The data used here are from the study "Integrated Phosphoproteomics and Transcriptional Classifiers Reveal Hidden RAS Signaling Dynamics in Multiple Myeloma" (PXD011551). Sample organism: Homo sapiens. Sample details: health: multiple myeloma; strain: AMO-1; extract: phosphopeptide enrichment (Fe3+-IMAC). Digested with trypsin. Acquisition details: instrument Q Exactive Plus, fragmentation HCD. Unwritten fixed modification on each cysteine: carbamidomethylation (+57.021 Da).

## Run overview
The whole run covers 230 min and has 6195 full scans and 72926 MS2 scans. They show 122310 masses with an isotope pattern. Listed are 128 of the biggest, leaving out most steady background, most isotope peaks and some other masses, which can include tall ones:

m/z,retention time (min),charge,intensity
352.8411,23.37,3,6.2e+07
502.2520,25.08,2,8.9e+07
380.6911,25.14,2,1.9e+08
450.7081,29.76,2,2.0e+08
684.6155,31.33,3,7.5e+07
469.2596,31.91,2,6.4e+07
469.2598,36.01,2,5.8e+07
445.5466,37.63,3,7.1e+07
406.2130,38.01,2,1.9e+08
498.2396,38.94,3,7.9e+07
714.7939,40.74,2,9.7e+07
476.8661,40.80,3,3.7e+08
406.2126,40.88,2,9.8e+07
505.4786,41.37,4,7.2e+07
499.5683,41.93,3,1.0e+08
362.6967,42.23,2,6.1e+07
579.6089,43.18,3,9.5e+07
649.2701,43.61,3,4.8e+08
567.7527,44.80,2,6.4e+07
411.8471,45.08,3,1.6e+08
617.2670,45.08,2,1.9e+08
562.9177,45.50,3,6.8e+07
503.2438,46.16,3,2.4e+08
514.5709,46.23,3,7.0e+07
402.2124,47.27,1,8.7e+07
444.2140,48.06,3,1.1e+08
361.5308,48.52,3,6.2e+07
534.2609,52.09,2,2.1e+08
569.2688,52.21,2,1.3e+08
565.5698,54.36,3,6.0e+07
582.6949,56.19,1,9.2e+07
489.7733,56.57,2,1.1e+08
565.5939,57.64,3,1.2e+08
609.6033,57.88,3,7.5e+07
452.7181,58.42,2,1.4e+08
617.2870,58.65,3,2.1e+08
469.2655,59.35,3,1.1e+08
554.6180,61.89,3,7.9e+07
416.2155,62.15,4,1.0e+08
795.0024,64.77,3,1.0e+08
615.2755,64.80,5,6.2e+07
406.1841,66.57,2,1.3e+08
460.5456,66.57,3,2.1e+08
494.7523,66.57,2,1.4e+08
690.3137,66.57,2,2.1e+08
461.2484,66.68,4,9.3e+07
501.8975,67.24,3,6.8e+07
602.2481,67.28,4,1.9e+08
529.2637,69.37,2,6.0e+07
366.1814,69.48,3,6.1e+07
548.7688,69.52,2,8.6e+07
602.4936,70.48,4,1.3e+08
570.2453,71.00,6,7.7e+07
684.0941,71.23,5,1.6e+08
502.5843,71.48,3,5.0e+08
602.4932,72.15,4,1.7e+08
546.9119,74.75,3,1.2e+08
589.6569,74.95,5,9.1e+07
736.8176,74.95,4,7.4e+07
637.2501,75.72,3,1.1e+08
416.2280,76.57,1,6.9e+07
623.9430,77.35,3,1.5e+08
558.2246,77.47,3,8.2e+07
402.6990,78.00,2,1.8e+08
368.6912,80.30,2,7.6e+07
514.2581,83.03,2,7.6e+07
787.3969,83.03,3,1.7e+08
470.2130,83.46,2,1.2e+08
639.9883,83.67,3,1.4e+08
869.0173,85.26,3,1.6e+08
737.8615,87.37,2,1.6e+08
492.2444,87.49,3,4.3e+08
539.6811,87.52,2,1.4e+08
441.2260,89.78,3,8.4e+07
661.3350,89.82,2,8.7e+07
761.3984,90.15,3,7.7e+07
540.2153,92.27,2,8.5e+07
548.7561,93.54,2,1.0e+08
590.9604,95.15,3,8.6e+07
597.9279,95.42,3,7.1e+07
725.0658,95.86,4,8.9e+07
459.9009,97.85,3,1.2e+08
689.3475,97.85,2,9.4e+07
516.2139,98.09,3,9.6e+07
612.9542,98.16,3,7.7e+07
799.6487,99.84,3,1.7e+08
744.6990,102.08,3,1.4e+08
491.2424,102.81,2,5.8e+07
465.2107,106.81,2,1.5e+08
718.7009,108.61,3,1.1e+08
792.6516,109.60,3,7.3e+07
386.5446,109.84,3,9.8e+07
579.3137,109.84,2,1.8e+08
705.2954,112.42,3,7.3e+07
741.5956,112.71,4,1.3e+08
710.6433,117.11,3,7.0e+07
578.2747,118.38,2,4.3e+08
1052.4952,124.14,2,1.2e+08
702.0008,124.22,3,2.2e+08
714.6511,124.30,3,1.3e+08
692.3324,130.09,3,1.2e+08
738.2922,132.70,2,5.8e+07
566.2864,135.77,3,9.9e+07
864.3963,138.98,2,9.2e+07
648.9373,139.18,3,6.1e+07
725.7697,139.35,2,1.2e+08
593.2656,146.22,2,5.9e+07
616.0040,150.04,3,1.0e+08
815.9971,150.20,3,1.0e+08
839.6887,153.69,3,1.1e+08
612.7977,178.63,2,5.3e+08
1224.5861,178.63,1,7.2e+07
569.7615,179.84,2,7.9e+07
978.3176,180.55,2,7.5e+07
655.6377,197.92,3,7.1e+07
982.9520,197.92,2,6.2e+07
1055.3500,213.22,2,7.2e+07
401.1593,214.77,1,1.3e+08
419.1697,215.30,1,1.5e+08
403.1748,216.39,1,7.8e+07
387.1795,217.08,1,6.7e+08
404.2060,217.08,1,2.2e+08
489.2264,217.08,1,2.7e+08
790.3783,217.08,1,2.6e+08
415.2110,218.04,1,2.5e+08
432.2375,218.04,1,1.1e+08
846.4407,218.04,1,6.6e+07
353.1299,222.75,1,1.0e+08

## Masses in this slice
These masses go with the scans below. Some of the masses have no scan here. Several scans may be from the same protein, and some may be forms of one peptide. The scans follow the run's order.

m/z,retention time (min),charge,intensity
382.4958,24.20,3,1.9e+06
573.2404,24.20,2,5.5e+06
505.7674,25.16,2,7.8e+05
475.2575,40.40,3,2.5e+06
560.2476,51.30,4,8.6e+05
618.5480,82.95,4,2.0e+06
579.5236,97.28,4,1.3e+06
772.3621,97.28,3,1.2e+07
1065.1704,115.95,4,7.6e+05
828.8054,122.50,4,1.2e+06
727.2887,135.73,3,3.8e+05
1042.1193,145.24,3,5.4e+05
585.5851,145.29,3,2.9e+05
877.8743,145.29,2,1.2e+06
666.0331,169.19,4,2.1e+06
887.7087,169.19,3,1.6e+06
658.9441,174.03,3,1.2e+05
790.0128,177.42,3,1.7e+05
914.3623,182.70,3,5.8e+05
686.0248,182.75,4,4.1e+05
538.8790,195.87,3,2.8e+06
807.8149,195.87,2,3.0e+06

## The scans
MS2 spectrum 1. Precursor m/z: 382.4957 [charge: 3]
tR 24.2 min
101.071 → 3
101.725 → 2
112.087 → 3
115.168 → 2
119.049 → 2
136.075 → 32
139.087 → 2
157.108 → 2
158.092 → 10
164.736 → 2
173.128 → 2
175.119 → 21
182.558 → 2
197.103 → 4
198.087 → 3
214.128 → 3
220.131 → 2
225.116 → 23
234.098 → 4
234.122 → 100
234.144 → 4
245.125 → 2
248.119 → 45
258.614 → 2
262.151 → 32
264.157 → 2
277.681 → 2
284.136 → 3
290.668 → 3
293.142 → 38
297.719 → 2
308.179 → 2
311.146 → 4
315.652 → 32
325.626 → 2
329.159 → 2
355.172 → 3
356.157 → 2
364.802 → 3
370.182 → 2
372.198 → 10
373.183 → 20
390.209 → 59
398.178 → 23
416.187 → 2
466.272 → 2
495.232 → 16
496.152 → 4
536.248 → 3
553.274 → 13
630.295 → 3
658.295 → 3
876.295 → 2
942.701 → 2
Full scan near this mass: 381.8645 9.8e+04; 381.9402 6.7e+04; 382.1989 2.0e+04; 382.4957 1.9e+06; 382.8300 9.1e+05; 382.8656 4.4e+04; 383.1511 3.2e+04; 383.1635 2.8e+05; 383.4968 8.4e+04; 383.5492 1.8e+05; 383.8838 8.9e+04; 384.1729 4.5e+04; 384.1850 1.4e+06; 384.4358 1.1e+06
Plausible peptides:
  GRDS[Phospho]PYQSR: 99%
Peaks accounted for: imm. Q at 101.07; imm. R-NH3 at 112.09; imm. Y at 136.08; y1-H2O at 157.11; y1-NH3 at 158.09; y1 at 175.12; b2-NH3 at 197.10; b2 at 214.13; y2-NH3 at 245.13; b5-H3PO4(2+) at 248.12; y2 at 262.15; b3-H2O at 311.15; b3 at 329.16; y3-H2O at 372.20; y3-NH3 at 373.18; y3 at 390.21; b4-H3PO4 at 398.18; b5-H3PO4 at 495.23; b4 at 496.15; y4-NH3 at 536.25; y4 at 553.27; b6-H3PO4 at 658.30

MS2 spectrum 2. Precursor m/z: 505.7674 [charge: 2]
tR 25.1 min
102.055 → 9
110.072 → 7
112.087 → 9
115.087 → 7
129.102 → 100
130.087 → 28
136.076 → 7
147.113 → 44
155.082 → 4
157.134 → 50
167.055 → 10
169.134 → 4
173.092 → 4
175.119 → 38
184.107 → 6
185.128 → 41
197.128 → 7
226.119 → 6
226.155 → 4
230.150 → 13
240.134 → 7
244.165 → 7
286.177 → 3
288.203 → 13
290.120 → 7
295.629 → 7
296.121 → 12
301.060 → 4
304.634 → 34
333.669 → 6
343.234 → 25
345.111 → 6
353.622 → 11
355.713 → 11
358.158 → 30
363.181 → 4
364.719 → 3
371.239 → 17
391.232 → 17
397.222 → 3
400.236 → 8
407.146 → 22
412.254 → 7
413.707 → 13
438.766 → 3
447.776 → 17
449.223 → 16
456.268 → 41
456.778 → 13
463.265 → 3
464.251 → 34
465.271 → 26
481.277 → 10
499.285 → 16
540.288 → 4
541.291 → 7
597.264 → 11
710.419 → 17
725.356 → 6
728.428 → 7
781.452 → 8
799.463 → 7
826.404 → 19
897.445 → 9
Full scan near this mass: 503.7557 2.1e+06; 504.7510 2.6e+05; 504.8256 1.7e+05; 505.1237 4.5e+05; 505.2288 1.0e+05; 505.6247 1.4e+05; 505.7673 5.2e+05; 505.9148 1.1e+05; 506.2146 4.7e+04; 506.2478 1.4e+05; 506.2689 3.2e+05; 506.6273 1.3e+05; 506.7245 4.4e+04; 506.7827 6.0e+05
Plausible peptides:
  LATKSS[Phospho]PVK: 85%
  LATKS[Phospho]SPVK: 15%
The doubt is over which residue is modified.
Peaks accounted for (best match): y1-H2O at 129.10; y1-NH3 at 130.09; y1 at 147.11; a2 at 157.13; b2 at 185.13; b3 at 286.18; y3 at 343.23; y6(2+) at 363.18; y7-H3PO4(2+) at 364.72; y8-H3PO4(2+) at 400.24; y4-H3PO4 at 412.25; y7(2+) at 413.71; y8(2+) at 449.22; prec-H3PO4(2+) at 456.78; y5-H3PO4 at 499.29; y5 at 597.26; y6 at 725.36; y7-H3PO4 at 728.43; y8-H3PO4 at 799.46; y7 at 826.40; y8 at 897.45

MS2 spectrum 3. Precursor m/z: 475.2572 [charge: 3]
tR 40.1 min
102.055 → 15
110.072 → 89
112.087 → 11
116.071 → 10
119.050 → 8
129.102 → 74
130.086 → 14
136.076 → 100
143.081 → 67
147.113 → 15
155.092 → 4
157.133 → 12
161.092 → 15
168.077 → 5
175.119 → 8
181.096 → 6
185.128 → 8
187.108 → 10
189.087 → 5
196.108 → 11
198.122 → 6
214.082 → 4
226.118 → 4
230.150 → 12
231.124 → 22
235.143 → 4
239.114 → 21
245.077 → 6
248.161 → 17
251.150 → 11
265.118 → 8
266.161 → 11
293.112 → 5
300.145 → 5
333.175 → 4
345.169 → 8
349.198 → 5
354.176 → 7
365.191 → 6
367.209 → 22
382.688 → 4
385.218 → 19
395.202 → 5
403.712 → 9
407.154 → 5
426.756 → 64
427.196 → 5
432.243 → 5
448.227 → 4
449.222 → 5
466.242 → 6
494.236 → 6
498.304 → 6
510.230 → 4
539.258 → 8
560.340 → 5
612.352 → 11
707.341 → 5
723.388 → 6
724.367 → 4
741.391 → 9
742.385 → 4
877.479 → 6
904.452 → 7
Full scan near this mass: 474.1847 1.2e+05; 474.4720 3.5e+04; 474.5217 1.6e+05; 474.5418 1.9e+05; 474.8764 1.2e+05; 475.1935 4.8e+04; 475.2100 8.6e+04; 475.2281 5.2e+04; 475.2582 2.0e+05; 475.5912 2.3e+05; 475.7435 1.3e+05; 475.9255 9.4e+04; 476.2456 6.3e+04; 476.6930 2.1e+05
Plausible peptides:
  LATKSS[Phospho]PVKVGEK: 65%
  LAT[Phospho]KSSPVKVGEK: 10%
  LATKS[Phospho]SPVKVGEK: 10%
The doubt is over which residue is modified.
Peaks accounted for (best match): imm. E at 102.06; y1-H2O at 129.10; y1-NH3 at 130.09; y1 at 147.11; a2 at 157.13; b2 at 185.13; y3 at 333.18; y4 at 432.24; y5 at 560.34

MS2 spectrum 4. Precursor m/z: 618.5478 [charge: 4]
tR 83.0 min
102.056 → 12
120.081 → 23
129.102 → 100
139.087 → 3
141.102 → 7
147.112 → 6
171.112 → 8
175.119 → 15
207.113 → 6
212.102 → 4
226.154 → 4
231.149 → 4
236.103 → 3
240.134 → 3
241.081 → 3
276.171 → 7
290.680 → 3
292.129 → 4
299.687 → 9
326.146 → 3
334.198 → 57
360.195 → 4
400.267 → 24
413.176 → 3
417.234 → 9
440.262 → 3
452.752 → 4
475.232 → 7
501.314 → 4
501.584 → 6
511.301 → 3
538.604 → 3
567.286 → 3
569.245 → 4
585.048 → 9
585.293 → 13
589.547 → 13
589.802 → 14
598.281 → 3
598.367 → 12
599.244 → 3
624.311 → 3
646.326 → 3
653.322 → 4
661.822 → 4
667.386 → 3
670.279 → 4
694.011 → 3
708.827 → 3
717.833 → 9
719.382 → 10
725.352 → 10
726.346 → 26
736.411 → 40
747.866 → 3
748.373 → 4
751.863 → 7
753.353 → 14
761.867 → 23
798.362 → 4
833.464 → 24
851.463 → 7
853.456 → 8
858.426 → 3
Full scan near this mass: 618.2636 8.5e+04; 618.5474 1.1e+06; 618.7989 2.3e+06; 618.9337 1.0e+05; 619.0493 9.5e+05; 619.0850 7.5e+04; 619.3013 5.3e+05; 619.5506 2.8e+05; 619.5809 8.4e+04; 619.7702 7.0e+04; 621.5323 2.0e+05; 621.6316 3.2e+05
Plausible peptides:
  KFSGFSAKPNNSGEAPSS[Phospho]PTPKR: 95%
Peaks accounted for: imm. E at 102.06; imm. F at 120.08; y1 at 175.12; PN internal at 212.10; KP internal at 226.15; b2 at 276.17; y5-H2O(2+) at 290.68; FSG internal at 292.13; y5(2+) at 299.69; PNN internal at 326.15; y6-H3PO4(2+) at 334.20; y3 at 400.27; PNNS internal at 413.18; y8(2+) at 475.23; y4 at 501.31; b5 at 567.29; b11(2+) at 589.80; y5 at 598.37; PNNSGE internal at 599.24; b12-H2O(2+) at 624.31; b13-NH3(2+) at 653.32; b13(2+) at 661.82; y6-H3PO4 at 667.39; b14-NH3(2+) at 717.83; b14(2+) at 726.35; b15-NH3(2+) at 753.35; b15(2+) at 761.87; b8 at 853.46

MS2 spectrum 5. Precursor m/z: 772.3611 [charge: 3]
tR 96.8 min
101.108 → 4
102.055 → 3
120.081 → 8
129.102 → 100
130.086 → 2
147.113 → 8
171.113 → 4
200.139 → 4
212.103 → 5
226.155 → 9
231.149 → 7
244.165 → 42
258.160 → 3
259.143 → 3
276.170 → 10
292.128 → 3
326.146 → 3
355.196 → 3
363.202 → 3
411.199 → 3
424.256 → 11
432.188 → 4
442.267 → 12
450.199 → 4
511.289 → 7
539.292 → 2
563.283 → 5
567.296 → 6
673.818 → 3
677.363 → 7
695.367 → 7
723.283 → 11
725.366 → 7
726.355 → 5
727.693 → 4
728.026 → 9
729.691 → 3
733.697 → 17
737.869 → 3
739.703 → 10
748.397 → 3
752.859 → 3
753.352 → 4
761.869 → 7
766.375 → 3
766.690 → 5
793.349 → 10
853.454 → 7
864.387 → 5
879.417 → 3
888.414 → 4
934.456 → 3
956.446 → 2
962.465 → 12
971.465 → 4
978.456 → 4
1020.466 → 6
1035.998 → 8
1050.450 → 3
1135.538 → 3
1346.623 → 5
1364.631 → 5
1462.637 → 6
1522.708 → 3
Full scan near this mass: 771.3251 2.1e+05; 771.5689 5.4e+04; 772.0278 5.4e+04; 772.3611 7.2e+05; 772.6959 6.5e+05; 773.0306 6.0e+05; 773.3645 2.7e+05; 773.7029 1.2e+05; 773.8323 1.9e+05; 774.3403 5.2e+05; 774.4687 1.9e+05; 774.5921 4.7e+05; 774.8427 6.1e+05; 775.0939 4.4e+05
Compared with scan 4, this peptide measures about 156.10 Da lighter. The peaks in common include that scan's b2, b5, b8, b14(2+) and b15(2+). Moved by the same mass: scan 4's y3 to 244.17 (y2 here), y5 to 442.27 (y4 here).
Plausible peptides:
  KFSGFSAKPNNSGEAPSS[Phospho]PTPK: 95%
Peaks accounted for: a1 at 101.11; imm. E at 102.06; imm. F at 120.08; y1-H2O at 129.10; y1-NH3 at 130.09; y1 at 147.11; AK internal at 200.14; PN internal at 212.10; y2-H2O at 226.16; y2 at 244.17; b2-H2O at 258.16; b2-NH3 at 259.14; b2 at 276.17; FSG internal at 292.13; PNN internal at 326.15; b3 at 363.20; y4-H2O at 424.26; y4 at 442.27; y5-H3PO4 at 511.29; b5 at 567.30; y7-H3PO4 at 695.37; b7 at 725.37; b14(2+) at 726.36; prec-H3PO4(3+) at 739.70; b15-H2O(2+) at 752.86; b15-NH3(2+) at 753.35; b15(2+) at 761.87; prec-NH3(3+) at 766.69; y7 at 793.35; b8 at 853.45; y8 at 864.39; b18-H3PO4(2+) at 888.41; y20-H3PO4(2+) at 971.47; y20(2+) at 1020.47; b21-H3PO4(2+) at 1036.00; y10 at 1050.45; y14-H3PO4 at 1364.63; y14 at 1462.64; b15 at 1522.71

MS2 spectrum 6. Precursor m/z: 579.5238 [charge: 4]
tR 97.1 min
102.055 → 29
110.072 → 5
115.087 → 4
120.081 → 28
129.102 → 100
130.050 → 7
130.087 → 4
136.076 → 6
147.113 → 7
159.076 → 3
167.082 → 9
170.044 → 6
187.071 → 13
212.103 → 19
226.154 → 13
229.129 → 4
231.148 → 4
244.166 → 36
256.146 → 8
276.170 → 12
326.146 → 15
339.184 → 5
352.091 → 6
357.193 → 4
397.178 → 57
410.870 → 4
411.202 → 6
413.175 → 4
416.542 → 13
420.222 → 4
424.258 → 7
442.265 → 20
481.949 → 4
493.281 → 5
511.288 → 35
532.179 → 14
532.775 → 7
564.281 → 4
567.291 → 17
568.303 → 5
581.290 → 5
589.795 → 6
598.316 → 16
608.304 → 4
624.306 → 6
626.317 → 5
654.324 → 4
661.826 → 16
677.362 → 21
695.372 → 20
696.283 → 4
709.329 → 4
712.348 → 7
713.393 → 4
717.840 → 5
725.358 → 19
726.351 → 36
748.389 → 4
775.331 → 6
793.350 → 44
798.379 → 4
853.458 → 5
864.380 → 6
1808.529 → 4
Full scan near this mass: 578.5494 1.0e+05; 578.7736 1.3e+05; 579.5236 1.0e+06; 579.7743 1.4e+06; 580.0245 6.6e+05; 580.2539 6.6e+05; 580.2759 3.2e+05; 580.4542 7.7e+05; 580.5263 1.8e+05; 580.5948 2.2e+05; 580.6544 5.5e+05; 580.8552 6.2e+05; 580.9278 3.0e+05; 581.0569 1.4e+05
Same neutral mass as scan 5, at another charge and at about the same time. Shared peaks include that scan's b7, b8, b14(2+), y1, y2, y4, y7 and y8.
Plausible peptides:
  KFSGFSAKPNNSGEAPSS[Phospho]PTPK: 98%
Peaks accounted for: imm. E at 102.06; imm. F at 120.08; y1-H2O at 129.10; y1-NH3 at 130.09; y1 at 147.11; SA internal at 159.08; GE internal at 187.07; PN internal at 212.10; y2-H2O at 226.15; y2 at 244.17; y5-H3PO4(2+) at 256.15; b2 at 276.17; PNN internal at 326.15; PSS[Phospho] internal at 352.09; y7(2+) at 397.18; PNNS internal at 413.18; b4 at 420.22; y4-H2O at 424.26; y4 at 442.27; y5-H3PO4 at 511.29; b10(2+) at 532.78; b5 at 567.29; b11-NH3(2+) at 581.29; b11(2+) at 589.80; y6-H3PO4 at 598.32; b12-H2O(2+) at 624.31; b6 at 654.32; b13(2+) at 661.83; y7-H3PO4 at 695.37; y6 at 696.28; b14-NH3(2+) at 717.84; b7 at 725.36; b14(2+) at 726.35; y7-H2O at 775.33; y7 at 793.35; b8 at 853.46; y8 at 864.38

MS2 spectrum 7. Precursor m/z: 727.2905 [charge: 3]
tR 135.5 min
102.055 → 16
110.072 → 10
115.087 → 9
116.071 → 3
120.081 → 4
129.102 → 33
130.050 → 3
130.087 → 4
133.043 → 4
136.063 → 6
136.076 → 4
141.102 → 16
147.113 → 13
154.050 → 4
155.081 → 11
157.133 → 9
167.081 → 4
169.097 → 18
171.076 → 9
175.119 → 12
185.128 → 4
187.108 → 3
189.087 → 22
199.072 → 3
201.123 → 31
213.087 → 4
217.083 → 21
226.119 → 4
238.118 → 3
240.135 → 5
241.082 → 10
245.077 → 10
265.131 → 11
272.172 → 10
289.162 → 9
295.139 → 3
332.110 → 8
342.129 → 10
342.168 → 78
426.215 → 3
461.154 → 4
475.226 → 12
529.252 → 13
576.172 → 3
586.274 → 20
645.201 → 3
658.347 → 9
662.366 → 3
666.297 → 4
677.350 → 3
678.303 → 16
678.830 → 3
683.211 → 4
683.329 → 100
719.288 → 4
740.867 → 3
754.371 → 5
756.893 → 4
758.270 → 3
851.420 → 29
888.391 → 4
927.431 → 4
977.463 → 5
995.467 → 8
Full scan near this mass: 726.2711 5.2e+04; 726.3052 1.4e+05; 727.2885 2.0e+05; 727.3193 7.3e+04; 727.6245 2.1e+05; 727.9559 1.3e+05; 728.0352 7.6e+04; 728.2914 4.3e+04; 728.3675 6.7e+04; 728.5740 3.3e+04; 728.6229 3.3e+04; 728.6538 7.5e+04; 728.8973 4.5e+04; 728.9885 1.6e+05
Plausible peptides:
  SEDEDSLEEAGS[Phospho]PAPGPCPR: 65%
  SEDEDS[Phospho]LEEAGSPAPGPCPR: 35%
The doubt is over which residue is modified.
Peaks accounted for (best match): imm. E at 102.06; imm. C(cam) at 133.04; PA-CO internal at 141.10; PG internal at 155.08; PA internal at 169.10; y1 at 175.12; a2 at 189.09; b2-H2O at 199.07; SL internal at 201.12; b2 at 217.08; APG internal at 226.12; ED internal at 245.08; y4(2+) at 265.13; y2 at 272.17; b3 at 332.11; y6(2+) at 342.17; y8(2+) at 426.22; b4 at 461.15; y4 at 529.25; b5 at 576.17; y5 at 586.27; b6-H2O at 645.20; y6-NH3 at 666.30; y6 at 683.33; y7 at 754.37; b7-H2O at 758.27; y8 at 851.42; y10-H3PO4 at 977.46

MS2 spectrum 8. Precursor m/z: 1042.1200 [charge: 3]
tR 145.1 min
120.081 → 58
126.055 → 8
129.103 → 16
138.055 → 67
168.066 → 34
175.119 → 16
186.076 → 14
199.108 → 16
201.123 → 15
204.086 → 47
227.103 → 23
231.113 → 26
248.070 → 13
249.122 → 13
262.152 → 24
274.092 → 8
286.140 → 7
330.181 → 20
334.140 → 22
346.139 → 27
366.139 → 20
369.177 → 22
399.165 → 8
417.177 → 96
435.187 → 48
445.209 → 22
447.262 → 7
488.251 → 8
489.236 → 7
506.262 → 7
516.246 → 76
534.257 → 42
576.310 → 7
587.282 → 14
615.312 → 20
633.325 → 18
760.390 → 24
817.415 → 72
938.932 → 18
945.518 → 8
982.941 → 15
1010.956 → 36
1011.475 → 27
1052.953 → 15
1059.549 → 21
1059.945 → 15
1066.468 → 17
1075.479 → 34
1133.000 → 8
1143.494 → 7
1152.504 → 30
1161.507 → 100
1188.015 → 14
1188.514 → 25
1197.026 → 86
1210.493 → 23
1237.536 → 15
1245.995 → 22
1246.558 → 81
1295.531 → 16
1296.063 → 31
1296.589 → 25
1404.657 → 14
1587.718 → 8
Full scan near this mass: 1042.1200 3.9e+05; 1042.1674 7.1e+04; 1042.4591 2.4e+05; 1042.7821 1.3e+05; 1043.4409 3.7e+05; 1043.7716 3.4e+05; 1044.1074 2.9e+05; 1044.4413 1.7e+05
Plausible peptides:
  ADFTVVAGDEGSSTTGGS[Phospho]SEENKGPSGSAVSR at M+1: 55%
  ADFTVVAGDEGSSTTGGSS[Phospho]EENKGPSGSAVSR at M+1: 15%
  ADFTVVAGDEGSSTT[Phospho]GGSSEENKGPSGSAVSR at M+1: 10%
  ADFTVVAGDEGSS[Phospho]TTGGSSEENKGPSGSAVSR at M+1: 10%
The doubt is over which residue is modified.
Peaks accounted for (best match): imm. F at 120.08; y1 at 175.12; TV internal at 201.12; FT-H2O internal at 231.11; FT internal at 249.12; y2 at 262.15; b3 at 334.14; b4-H2O at 417.18; b4 at 435.19; FTVV internal at 447.26; a5 at 506.26; b5-H2O at 516.25; b5 at 534.26; y6 at 576.31; b6-H2O at 615.31; b6 at 633.33; y8 at 760.39; y9 at 817.42; y20-H3PO4(2+) at 938.93; y10 at 945.52; y22-H3PO4(2+) at 1010.96; y11 at 1059.55; y22(2+) at 1059.95; y23-H3PO4(2+) at 1075.48; y24-H3PO4(2+) at 1133.00; y25-H3PO4(2+) at 1161.51; y26-H3PO4(2+) at 1197.03; y25(2+) at 1210.49; y26(2+) at 1246.00; y27-H3PO4(2+) at 1246.56; y27(2+) at 1295.53; y14 at 1404.66; y17-H3PO4 at 1587.72

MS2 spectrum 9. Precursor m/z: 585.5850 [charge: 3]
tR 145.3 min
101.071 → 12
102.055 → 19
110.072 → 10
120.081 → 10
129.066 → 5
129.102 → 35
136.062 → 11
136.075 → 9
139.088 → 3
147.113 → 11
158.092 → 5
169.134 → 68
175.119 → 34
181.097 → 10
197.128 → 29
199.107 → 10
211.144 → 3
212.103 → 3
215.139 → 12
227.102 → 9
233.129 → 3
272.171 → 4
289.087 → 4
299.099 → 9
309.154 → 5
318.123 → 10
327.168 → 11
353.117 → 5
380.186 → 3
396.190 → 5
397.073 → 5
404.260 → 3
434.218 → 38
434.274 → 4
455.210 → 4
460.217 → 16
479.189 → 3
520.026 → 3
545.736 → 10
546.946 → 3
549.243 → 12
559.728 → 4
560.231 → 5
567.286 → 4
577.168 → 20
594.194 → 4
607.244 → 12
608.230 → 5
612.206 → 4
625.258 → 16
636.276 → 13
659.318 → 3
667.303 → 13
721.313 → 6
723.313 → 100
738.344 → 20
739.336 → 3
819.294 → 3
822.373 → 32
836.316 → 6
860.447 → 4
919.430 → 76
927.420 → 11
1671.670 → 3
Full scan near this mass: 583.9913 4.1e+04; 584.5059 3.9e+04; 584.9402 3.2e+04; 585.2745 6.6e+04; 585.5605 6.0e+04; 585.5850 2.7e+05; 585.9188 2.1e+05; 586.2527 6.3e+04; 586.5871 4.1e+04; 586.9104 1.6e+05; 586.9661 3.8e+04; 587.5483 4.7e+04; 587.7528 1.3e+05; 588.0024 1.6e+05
Plausible peptides:
  NDS[Phospho]PTQIPVSSDVCR: 98%
Peaks accounted for: imm. Q at 101.07; y1-NH3 at 158.09; PV-CO internal at 169.13; y1 at 175.12; PT-H2O internal at 181.10; PV internal at 197.13; PT internal at 199.11; IP internal at 211.14; b3-H3PO4 at 299.10; PTQ-H2O internal at 309.15; y2-NH3 at 318.12; PTQ internal at 327.17; b3 at 397.07; y3 at 434.22; y8(2+) at 460.22; y4 at 549.24; b5-H2O at 577.17; b6-H3PO4 at 625.26; y5 at 636.28; y6 at 723.31; b7-H3PO4 at 738.34; b7-NH3 at 819.29; y7 at 822.37; b7 at 836.32; y8 at 919.43

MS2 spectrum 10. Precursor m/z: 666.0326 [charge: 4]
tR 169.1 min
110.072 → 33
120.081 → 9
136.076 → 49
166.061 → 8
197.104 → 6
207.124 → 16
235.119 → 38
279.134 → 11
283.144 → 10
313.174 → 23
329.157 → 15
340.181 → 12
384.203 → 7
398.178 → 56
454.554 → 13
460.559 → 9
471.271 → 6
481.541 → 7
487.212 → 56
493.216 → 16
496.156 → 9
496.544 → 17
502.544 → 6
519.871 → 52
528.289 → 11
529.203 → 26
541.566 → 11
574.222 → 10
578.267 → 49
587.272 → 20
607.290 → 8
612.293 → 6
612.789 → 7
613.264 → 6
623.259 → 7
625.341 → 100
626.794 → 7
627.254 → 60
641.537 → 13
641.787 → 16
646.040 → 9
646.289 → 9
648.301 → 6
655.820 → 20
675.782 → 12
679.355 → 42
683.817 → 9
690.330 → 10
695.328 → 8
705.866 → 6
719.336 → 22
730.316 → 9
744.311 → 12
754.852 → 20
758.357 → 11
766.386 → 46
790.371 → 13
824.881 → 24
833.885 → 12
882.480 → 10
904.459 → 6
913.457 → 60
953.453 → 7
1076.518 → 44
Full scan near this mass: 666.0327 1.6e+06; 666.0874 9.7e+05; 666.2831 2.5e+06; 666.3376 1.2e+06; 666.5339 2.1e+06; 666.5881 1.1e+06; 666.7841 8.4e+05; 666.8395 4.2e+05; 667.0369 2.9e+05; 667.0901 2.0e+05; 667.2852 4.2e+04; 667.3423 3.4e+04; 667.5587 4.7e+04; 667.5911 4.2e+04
Plausible peptides:
  GRDS[Phospho]PYQSRGS[Phospho]PHYFSPFRPY: 65%
  GRDS[Phospho]PYQS[Phospho]RGSPHYFSPFRPY: 20%
  GRDS[Phospho]PY[Phospho]QSRGSPHYFSPFRPY: 10%
The doubt is over which residue is modified.
Peaks accounted for (best match): imm. H at 110.07; imm. F at 120.08; imm. Y at 136.08; b2-NH3 at 197.10; PH-CO internal at 207.12; PH internal at 235.12; y2 at 279.13; y4-NH3(2+) at 283.14; b3 at 329.16; y5(2+) at 340.18; b4-H3PO4 at 398.18; y11(3+) at 493.22; b4 at 496.16; b13(3+) at 529.20; y9(2+) at 607.29; b11-H3PO4(2+) at 627.25; prec-H3PO4(4+) at 641.54; prec-H3PO4(4+) isotope at 641.79; y10(2+) at 655.82; b12-H3PO4(2+) at 675.78; y5 at 679.36; y11-H3PO4(2+) at 690.33; y11-H2O(2+) at 730.32; b13-H3PO4(2+) at 744.31; y6 at 766.39; y7 at 913.46; y8 at 1076.52

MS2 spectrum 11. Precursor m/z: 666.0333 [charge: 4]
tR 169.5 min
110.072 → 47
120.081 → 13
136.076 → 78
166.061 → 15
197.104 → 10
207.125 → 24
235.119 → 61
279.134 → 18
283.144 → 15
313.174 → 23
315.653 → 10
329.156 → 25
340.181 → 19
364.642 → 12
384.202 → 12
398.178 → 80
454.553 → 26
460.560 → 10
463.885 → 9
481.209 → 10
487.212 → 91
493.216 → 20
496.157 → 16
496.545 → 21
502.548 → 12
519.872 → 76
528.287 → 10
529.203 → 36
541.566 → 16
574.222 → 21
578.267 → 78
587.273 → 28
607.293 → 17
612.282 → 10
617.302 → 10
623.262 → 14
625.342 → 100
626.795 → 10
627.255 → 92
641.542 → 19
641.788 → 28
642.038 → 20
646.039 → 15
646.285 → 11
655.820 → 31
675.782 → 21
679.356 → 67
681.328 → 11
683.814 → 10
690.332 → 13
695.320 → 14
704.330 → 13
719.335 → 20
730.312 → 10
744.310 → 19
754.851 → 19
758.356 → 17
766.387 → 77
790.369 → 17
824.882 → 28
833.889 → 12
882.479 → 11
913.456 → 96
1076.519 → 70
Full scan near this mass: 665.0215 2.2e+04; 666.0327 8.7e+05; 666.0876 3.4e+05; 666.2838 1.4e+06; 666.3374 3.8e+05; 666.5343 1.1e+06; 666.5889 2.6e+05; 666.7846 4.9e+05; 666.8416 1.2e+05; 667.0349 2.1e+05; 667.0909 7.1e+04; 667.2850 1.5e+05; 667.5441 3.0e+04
Plausible peptides:
  GRDS[Phospho]PYQSRGS[Phospho]PHYFSPFRPY: 60%
  GRDS[Phospho]PYQS[Phospho]RGSPHYFSPFRPY: 25%
  GRDS[Phospho]PY[Phospho]QSRGSPHYFSPFRPY: 10%
The doubt is over which residue is modified.
Peaks accounted for (best match): imm. H at 110.07; imm. F at 120.08; imm. Y at 136.08; b2-NH3 at 197.10; PH-CO internal at 207.13; PH internal at 235.12; y2 at 279.13; y4-NH3(2+) at 283.14; b3 at 329.16; y5(2+) at 340.18; b4-H3PO4 at 398.18; y11(3+) at 493.22; b4 at 496.16; b13(3+) at 529.20; y9(2+) at 607.29; b11-H3PO4(2+) at 627.26; prec-H3PO4(4+) at 641.54; prec-H3PO4(4+) isotope at 641.79; prec-H3PO4(4+) 2nd isotope at 642.04; y10(2+) at 655.82; b12-H3PO4(2+) at 675.78; y5 at 679.36; y11-H3PO4(2+) at 690.33; y11-H2O(2+) at 730.31; b13-H3PO4(2+) at 744.31; y6 at 766.39; y7 at 913.46; y8 at 1076.52

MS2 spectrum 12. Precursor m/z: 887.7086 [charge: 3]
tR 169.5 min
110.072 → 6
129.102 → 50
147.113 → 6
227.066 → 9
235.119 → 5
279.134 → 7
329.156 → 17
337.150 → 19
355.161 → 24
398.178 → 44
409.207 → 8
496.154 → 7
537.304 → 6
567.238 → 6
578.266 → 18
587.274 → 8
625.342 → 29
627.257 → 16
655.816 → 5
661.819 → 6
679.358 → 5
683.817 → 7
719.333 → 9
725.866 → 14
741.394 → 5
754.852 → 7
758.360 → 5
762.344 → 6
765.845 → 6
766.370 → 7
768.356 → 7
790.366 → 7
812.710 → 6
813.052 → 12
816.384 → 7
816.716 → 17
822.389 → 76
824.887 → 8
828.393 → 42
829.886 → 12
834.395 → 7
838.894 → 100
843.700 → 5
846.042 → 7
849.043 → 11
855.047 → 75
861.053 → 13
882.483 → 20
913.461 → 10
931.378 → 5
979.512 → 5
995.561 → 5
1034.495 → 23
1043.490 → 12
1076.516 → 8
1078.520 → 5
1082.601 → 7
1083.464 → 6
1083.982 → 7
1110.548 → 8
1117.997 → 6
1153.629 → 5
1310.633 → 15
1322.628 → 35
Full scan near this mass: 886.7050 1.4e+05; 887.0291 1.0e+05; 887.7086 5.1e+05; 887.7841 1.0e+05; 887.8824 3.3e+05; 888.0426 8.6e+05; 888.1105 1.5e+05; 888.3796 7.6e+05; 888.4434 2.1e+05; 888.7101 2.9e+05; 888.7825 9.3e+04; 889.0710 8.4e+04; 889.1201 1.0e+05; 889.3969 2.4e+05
Plausible peptides:
  GRDS[Phospho]PYQSRGS[Phospho]PHYFSPFRPY: 80%
  GRDS[Phospho]PYQS[Phospho]RGSPHYFSPFRPY: 10%
The doubt is over which residue is modified.
Peaks accounted for (best match): imm. H at 110.07; y2 at 279.13; b3 at 329.16; b4-H3PO4 at 398.18; b4 at 496.15; b11-H3PO4(2+) at 627.26; y10(2+) at 655.82; y5 at 679.36; prec-H3PO4(3+) at 855.05; y7 at 913.46; y17-H3PO4(2+) at 1034.50; y8 at 1076.52; y17(2+) at 1083.46; y18-H3PO4(2+) at 1118.00; y10 at 1310.63

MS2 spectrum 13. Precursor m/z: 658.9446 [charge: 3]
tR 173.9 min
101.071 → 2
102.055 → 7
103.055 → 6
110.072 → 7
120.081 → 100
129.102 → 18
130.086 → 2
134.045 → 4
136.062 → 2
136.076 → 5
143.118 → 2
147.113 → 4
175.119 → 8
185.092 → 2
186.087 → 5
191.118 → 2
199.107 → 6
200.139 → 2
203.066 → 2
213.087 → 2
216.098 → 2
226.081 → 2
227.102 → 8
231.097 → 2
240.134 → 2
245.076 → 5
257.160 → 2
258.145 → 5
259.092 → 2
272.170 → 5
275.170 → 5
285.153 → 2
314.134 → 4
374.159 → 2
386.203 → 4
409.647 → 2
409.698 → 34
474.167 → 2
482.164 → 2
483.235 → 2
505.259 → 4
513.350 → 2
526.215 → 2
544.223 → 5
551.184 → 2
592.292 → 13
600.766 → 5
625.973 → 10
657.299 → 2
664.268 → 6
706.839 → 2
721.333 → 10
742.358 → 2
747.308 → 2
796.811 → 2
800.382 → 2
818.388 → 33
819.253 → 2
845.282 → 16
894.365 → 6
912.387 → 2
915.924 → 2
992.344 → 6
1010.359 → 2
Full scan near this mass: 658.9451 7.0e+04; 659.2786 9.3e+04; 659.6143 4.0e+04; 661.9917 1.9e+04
Plausible peptides:
  DDNHS[Phospho]LTFFPESTEQK: 98%
Peaks accounted for: imm. Q at 101.07; imm. E at 102.06; imm. H at 110.07; imm. F at 120.08; y1-H2O at 129.10; y1-NH3 at 130.09; y1 at 147.11; PE-CO internal at 199.11; a2 at 203.07; TE-H2O internal at 213.09; PE internal at 227.10; TE internal at 231.10; y2-H2O at 257.16; y2-NH3 at 258.15; y2 at 275.17; PES internal at 314.13; y3-H2O at 386.20; y7(2+) at 409.70; b4 at 482.16; y8(2+) at 483.24; y4 at 505.26; PESTE internal at 544.22; b5-H3PO4 at 551.18; y5 at 592.29; b6-H3PO4 at 664.27; y6 at 721.33; y7-H2O at 800.38; y7 at 818.39; b7-H2O at 845.28; b8-H3PO4 at 912.39; b8-H2O at 992.34; b8 at 1010.36

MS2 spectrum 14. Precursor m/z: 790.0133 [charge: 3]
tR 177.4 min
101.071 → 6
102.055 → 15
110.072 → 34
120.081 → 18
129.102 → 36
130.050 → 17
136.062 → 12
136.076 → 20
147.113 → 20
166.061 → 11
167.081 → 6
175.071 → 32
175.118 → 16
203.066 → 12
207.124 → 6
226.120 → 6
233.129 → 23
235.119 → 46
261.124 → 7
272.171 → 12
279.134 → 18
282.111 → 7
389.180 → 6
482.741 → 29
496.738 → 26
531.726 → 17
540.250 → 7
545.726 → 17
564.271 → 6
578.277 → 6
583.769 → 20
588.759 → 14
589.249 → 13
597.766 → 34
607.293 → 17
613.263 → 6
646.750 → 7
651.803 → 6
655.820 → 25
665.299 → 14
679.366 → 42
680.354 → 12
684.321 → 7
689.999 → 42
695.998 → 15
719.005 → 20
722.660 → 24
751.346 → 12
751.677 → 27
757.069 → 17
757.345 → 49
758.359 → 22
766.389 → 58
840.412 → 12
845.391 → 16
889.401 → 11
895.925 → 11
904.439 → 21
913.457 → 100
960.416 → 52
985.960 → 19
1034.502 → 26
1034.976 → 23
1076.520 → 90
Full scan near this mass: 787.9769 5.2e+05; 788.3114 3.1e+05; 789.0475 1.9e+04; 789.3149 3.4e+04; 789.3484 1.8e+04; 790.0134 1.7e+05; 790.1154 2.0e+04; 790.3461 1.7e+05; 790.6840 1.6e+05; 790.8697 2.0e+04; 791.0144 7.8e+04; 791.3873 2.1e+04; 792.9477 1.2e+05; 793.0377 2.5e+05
Plausible peptides:
  DSPYQSRGS[Phospho]PHYFSPFRPY: 80%
  DSPYQS[Phospho]RGSPHYFSPFRPY: 15%
The doubt is over which residue is modified.
Peaks accounted for (best match): imm. Q at 101.07; imm. H at 110.07; imm. F at 120.08; imm. Y at 136.08; a2 at 175.07; b2 at 203.07; PH-CO internal at 207.12; PH internal at 235.12; y2-H2O at 261.12; y2 at 279.13; b3-H2O at 282.11; PYQ internal at 389.18; b11-H3PO4(2+) at 597.77; y9(2+) at 607.29; b11(2+) at 646.75; y10(2+) at 655.82; y17(3+) at 722.66; prec-H3PO4(3+) at 757.35; y6 at 766.39; y14-H3PO4(2+) at 840.41; y14(2+) at 889.40; y15-H3PO4(2+) at 904.44; y7 at 913.46; b9-H3PO4 at 960.42; y16-H3PO4(2+) at 985.96; y17-H3PO4(2+) at 1034.50; y8 at 1076.52

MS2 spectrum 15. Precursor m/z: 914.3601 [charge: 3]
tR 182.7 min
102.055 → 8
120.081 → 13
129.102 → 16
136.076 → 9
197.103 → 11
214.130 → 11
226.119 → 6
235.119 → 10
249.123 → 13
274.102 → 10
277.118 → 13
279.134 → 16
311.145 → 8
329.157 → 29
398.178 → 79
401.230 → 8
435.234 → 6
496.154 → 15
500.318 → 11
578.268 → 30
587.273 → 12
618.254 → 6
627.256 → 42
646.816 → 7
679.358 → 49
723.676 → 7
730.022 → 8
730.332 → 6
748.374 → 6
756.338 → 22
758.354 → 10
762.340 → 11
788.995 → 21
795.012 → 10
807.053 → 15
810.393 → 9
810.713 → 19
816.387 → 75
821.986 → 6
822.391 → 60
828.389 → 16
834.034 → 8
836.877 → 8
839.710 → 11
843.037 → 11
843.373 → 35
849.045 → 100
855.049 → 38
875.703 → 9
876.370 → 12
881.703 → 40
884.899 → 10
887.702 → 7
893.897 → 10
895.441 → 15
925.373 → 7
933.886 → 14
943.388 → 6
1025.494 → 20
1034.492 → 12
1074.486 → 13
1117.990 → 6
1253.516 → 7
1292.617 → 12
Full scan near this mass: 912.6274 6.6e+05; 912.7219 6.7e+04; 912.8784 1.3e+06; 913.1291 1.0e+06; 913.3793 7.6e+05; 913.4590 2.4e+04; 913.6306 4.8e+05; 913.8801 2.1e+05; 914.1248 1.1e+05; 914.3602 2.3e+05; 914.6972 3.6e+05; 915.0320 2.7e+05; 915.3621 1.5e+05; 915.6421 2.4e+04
Compared with scan 1, the neutral mass is about 1595.59 Da heavier. Recurring here: that scan's b2, b3 and b4.
Plausible peptides:
  GRDS[Phospho]PYQSRGS[Phospho]PHYFS[Phospho]PFRPY: 90%
  GRDS[Phospho]PYQS[Phospho]RGSPHYFS[Phospho]PFRPY: 5%
The doubt is over which residue is modified.
Peaks accounted for (best match): imm. F at 120.08; imm. Y at 136.08; b2-NH3 at 197.10; b2 at 214.13; y2 at 279.13; b3-H2O at 311.15; b3 at 329.16; b4-H3PO4 at 398.18; PFR internal at 401.23; y3 at 435.23; b4 at 496.15; b11-H3PO4(2+) at 627.26; y10-H3PO4(2+) at 646.82; y5 at 679.36; y6-H3PO4 at 748.37; y13-H3PO4(2+) at 836.88; prec-H3PO4(3+) at 881.70; y7-H3PO4 at 895.44; y17-H3PO4(2+) at 1074.49; b11-H3PO4 at 1253.52; y10-H3PO4 at 1292.62

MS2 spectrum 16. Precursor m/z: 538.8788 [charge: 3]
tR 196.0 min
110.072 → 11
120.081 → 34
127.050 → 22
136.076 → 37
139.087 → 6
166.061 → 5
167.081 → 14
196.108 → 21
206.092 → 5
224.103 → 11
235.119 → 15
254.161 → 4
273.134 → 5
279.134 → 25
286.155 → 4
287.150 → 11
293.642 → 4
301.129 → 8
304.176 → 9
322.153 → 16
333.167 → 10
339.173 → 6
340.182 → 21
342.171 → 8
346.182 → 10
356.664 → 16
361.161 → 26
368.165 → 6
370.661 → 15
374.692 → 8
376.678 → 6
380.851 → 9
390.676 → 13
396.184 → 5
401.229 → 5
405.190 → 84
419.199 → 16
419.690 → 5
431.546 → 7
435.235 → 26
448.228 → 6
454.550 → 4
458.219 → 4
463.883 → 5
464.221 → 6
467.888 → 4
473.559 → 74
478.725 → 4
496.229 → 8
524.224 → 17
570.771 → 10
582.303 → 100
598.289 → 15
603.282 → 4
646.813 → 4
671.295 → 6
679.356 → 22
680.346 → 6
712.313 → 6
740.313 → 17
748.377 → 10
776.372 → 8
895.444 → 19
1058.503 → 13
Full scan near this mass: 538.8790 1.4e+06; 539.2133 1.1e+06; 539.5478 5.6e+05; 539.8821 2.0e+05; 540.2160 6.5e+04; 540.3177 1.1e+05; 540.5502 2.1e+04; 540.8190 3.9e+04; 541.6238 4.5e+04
Against scan 15, the neutral mass is about 1126.44 Da lighter. Recurring here: scan 15's y2, y3 and y5.
Plausible peptides:
  GS[Phospho]PHYFS[Phospho]PFRPY: 99%
Peaks accounted for: imm. H at 110.07; imm. F at 120.08; b2-H3PO4 at 127.05; imm. Y at 136.08; b3-H3PO4 at 224.10; PH internal at 235.12; RP internal at 254.16; HY-CO internal at 273.13; y2 at 279.13; HY internal at 301.13; FR internal at 304.18; y5(2+) at 340.18; b4-H3PO4 at 361.16; y6-H3PO4(2+) at 374.69; PFR internal at 401.23; y3 at 435.24; y7-H3PO4(2+) at 448.23; b5-H3PO4 at 524.22; y4 at 582.30; y9-H3PO4(2+) at 598.29; y10-H3PO4(2+) at 646.81; b6-H3PO4 at 671.30; y5 at 679.36; y6-H3PO4 at 748.38; y7-H3PO4 at 895.44; y8-H3PO4 at 1058.50

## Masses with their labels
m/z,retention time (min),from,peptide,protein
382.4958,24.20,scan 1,GRDS[Phospho]PYQSR,SRSF9
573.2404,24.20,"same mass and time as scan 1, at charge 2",GRDS[Phospho]PYQSR,SRSF9
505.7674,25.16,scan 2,LATKSS[Phospho]PVK (site uncertain),LIG3
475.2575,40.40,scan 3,LATKSS[Phospho]PVKVGEK (site uncertain),LIG3
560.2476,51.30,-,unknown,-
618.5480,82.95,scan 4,KFSGFSAKPNNSGEAPSS[Phospho]PTPKR,LIG3
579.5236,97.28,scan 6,KFSGFSAKPNNSGEAPSS[Phospho]PTPK,LIG3
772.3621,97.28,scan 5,KFSGFSAKPNNSGEAPSS[Phospho]PTPK,LIG3
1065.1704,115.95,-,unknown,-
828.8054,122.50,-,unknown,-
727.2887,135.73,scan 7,SEDEDSLEEAGS[Phospho]PAPGPCPR (site uncertain),KLHDC4
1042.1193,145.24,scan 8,ADFTVVAGDEGSSTTGGS[Phospho]SEENKGPSGSAVSR at M+1 (site uncertain),LIG3
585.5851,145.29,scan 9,NDS[Phospho]PTQIPVSSDVCR,TBC1D15 (or a close relative)
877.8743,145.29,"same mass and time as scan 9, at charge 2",NDS[Phospho]PTQIPVSSDVCR,TBC1D15 (or a close relative)
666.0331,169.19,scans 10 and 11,GRDS[Phospho]PYQSRGS[Phospho]PHYFSPFRPY (site uncertain),SRSF9
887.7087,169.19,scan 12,GRDS[Phospho]PYQSRGS[Phospho]PHYFSPFRPY (site uncertain),SRSF9
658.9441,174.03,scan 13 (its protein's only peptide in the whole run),DDNHS[Phospho]LTFFPESTEQK,CEP97 (rests on one peptide)
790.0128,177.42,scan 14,DSPYQSRGS[Phospho]PHYFSPFRPY (site uncertain),SRSF9
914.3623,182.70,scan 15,GRDS[Phospho]PYQSRGS[Phospho]PHYFS[Phospho]PFRPY (site uncertain),SRSF9
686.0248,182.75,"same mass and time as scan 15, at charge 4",GRDS[Phospho]PYQSRGS[Phospho]PHYFS[Phospho]PFRPY (site uncertain),SRSF9
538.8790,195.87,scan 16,GS[Phospho]PHYFS[Phospho]PFRPY,SRSF9
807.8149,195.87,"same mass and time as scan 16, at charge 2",GS[Phospho]PHYFS[Phospho]PFRPY,SRSF9

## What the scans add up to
- Scans 1, 10, 11, 12, 14, 15 and 16: 4 peptides of Serine/arginine-rich splicing factor 9 (SRSF9, Q13242). These scans cover residues 201-221 of its 221 residues.
- Scans 2, 3, 4, 5, 6 and 8: 5 peptides of DNA ligase 3 (LIG3, P49916). These scans cover residues 225-247, 836-867 and 908-920 of its 1009 residues.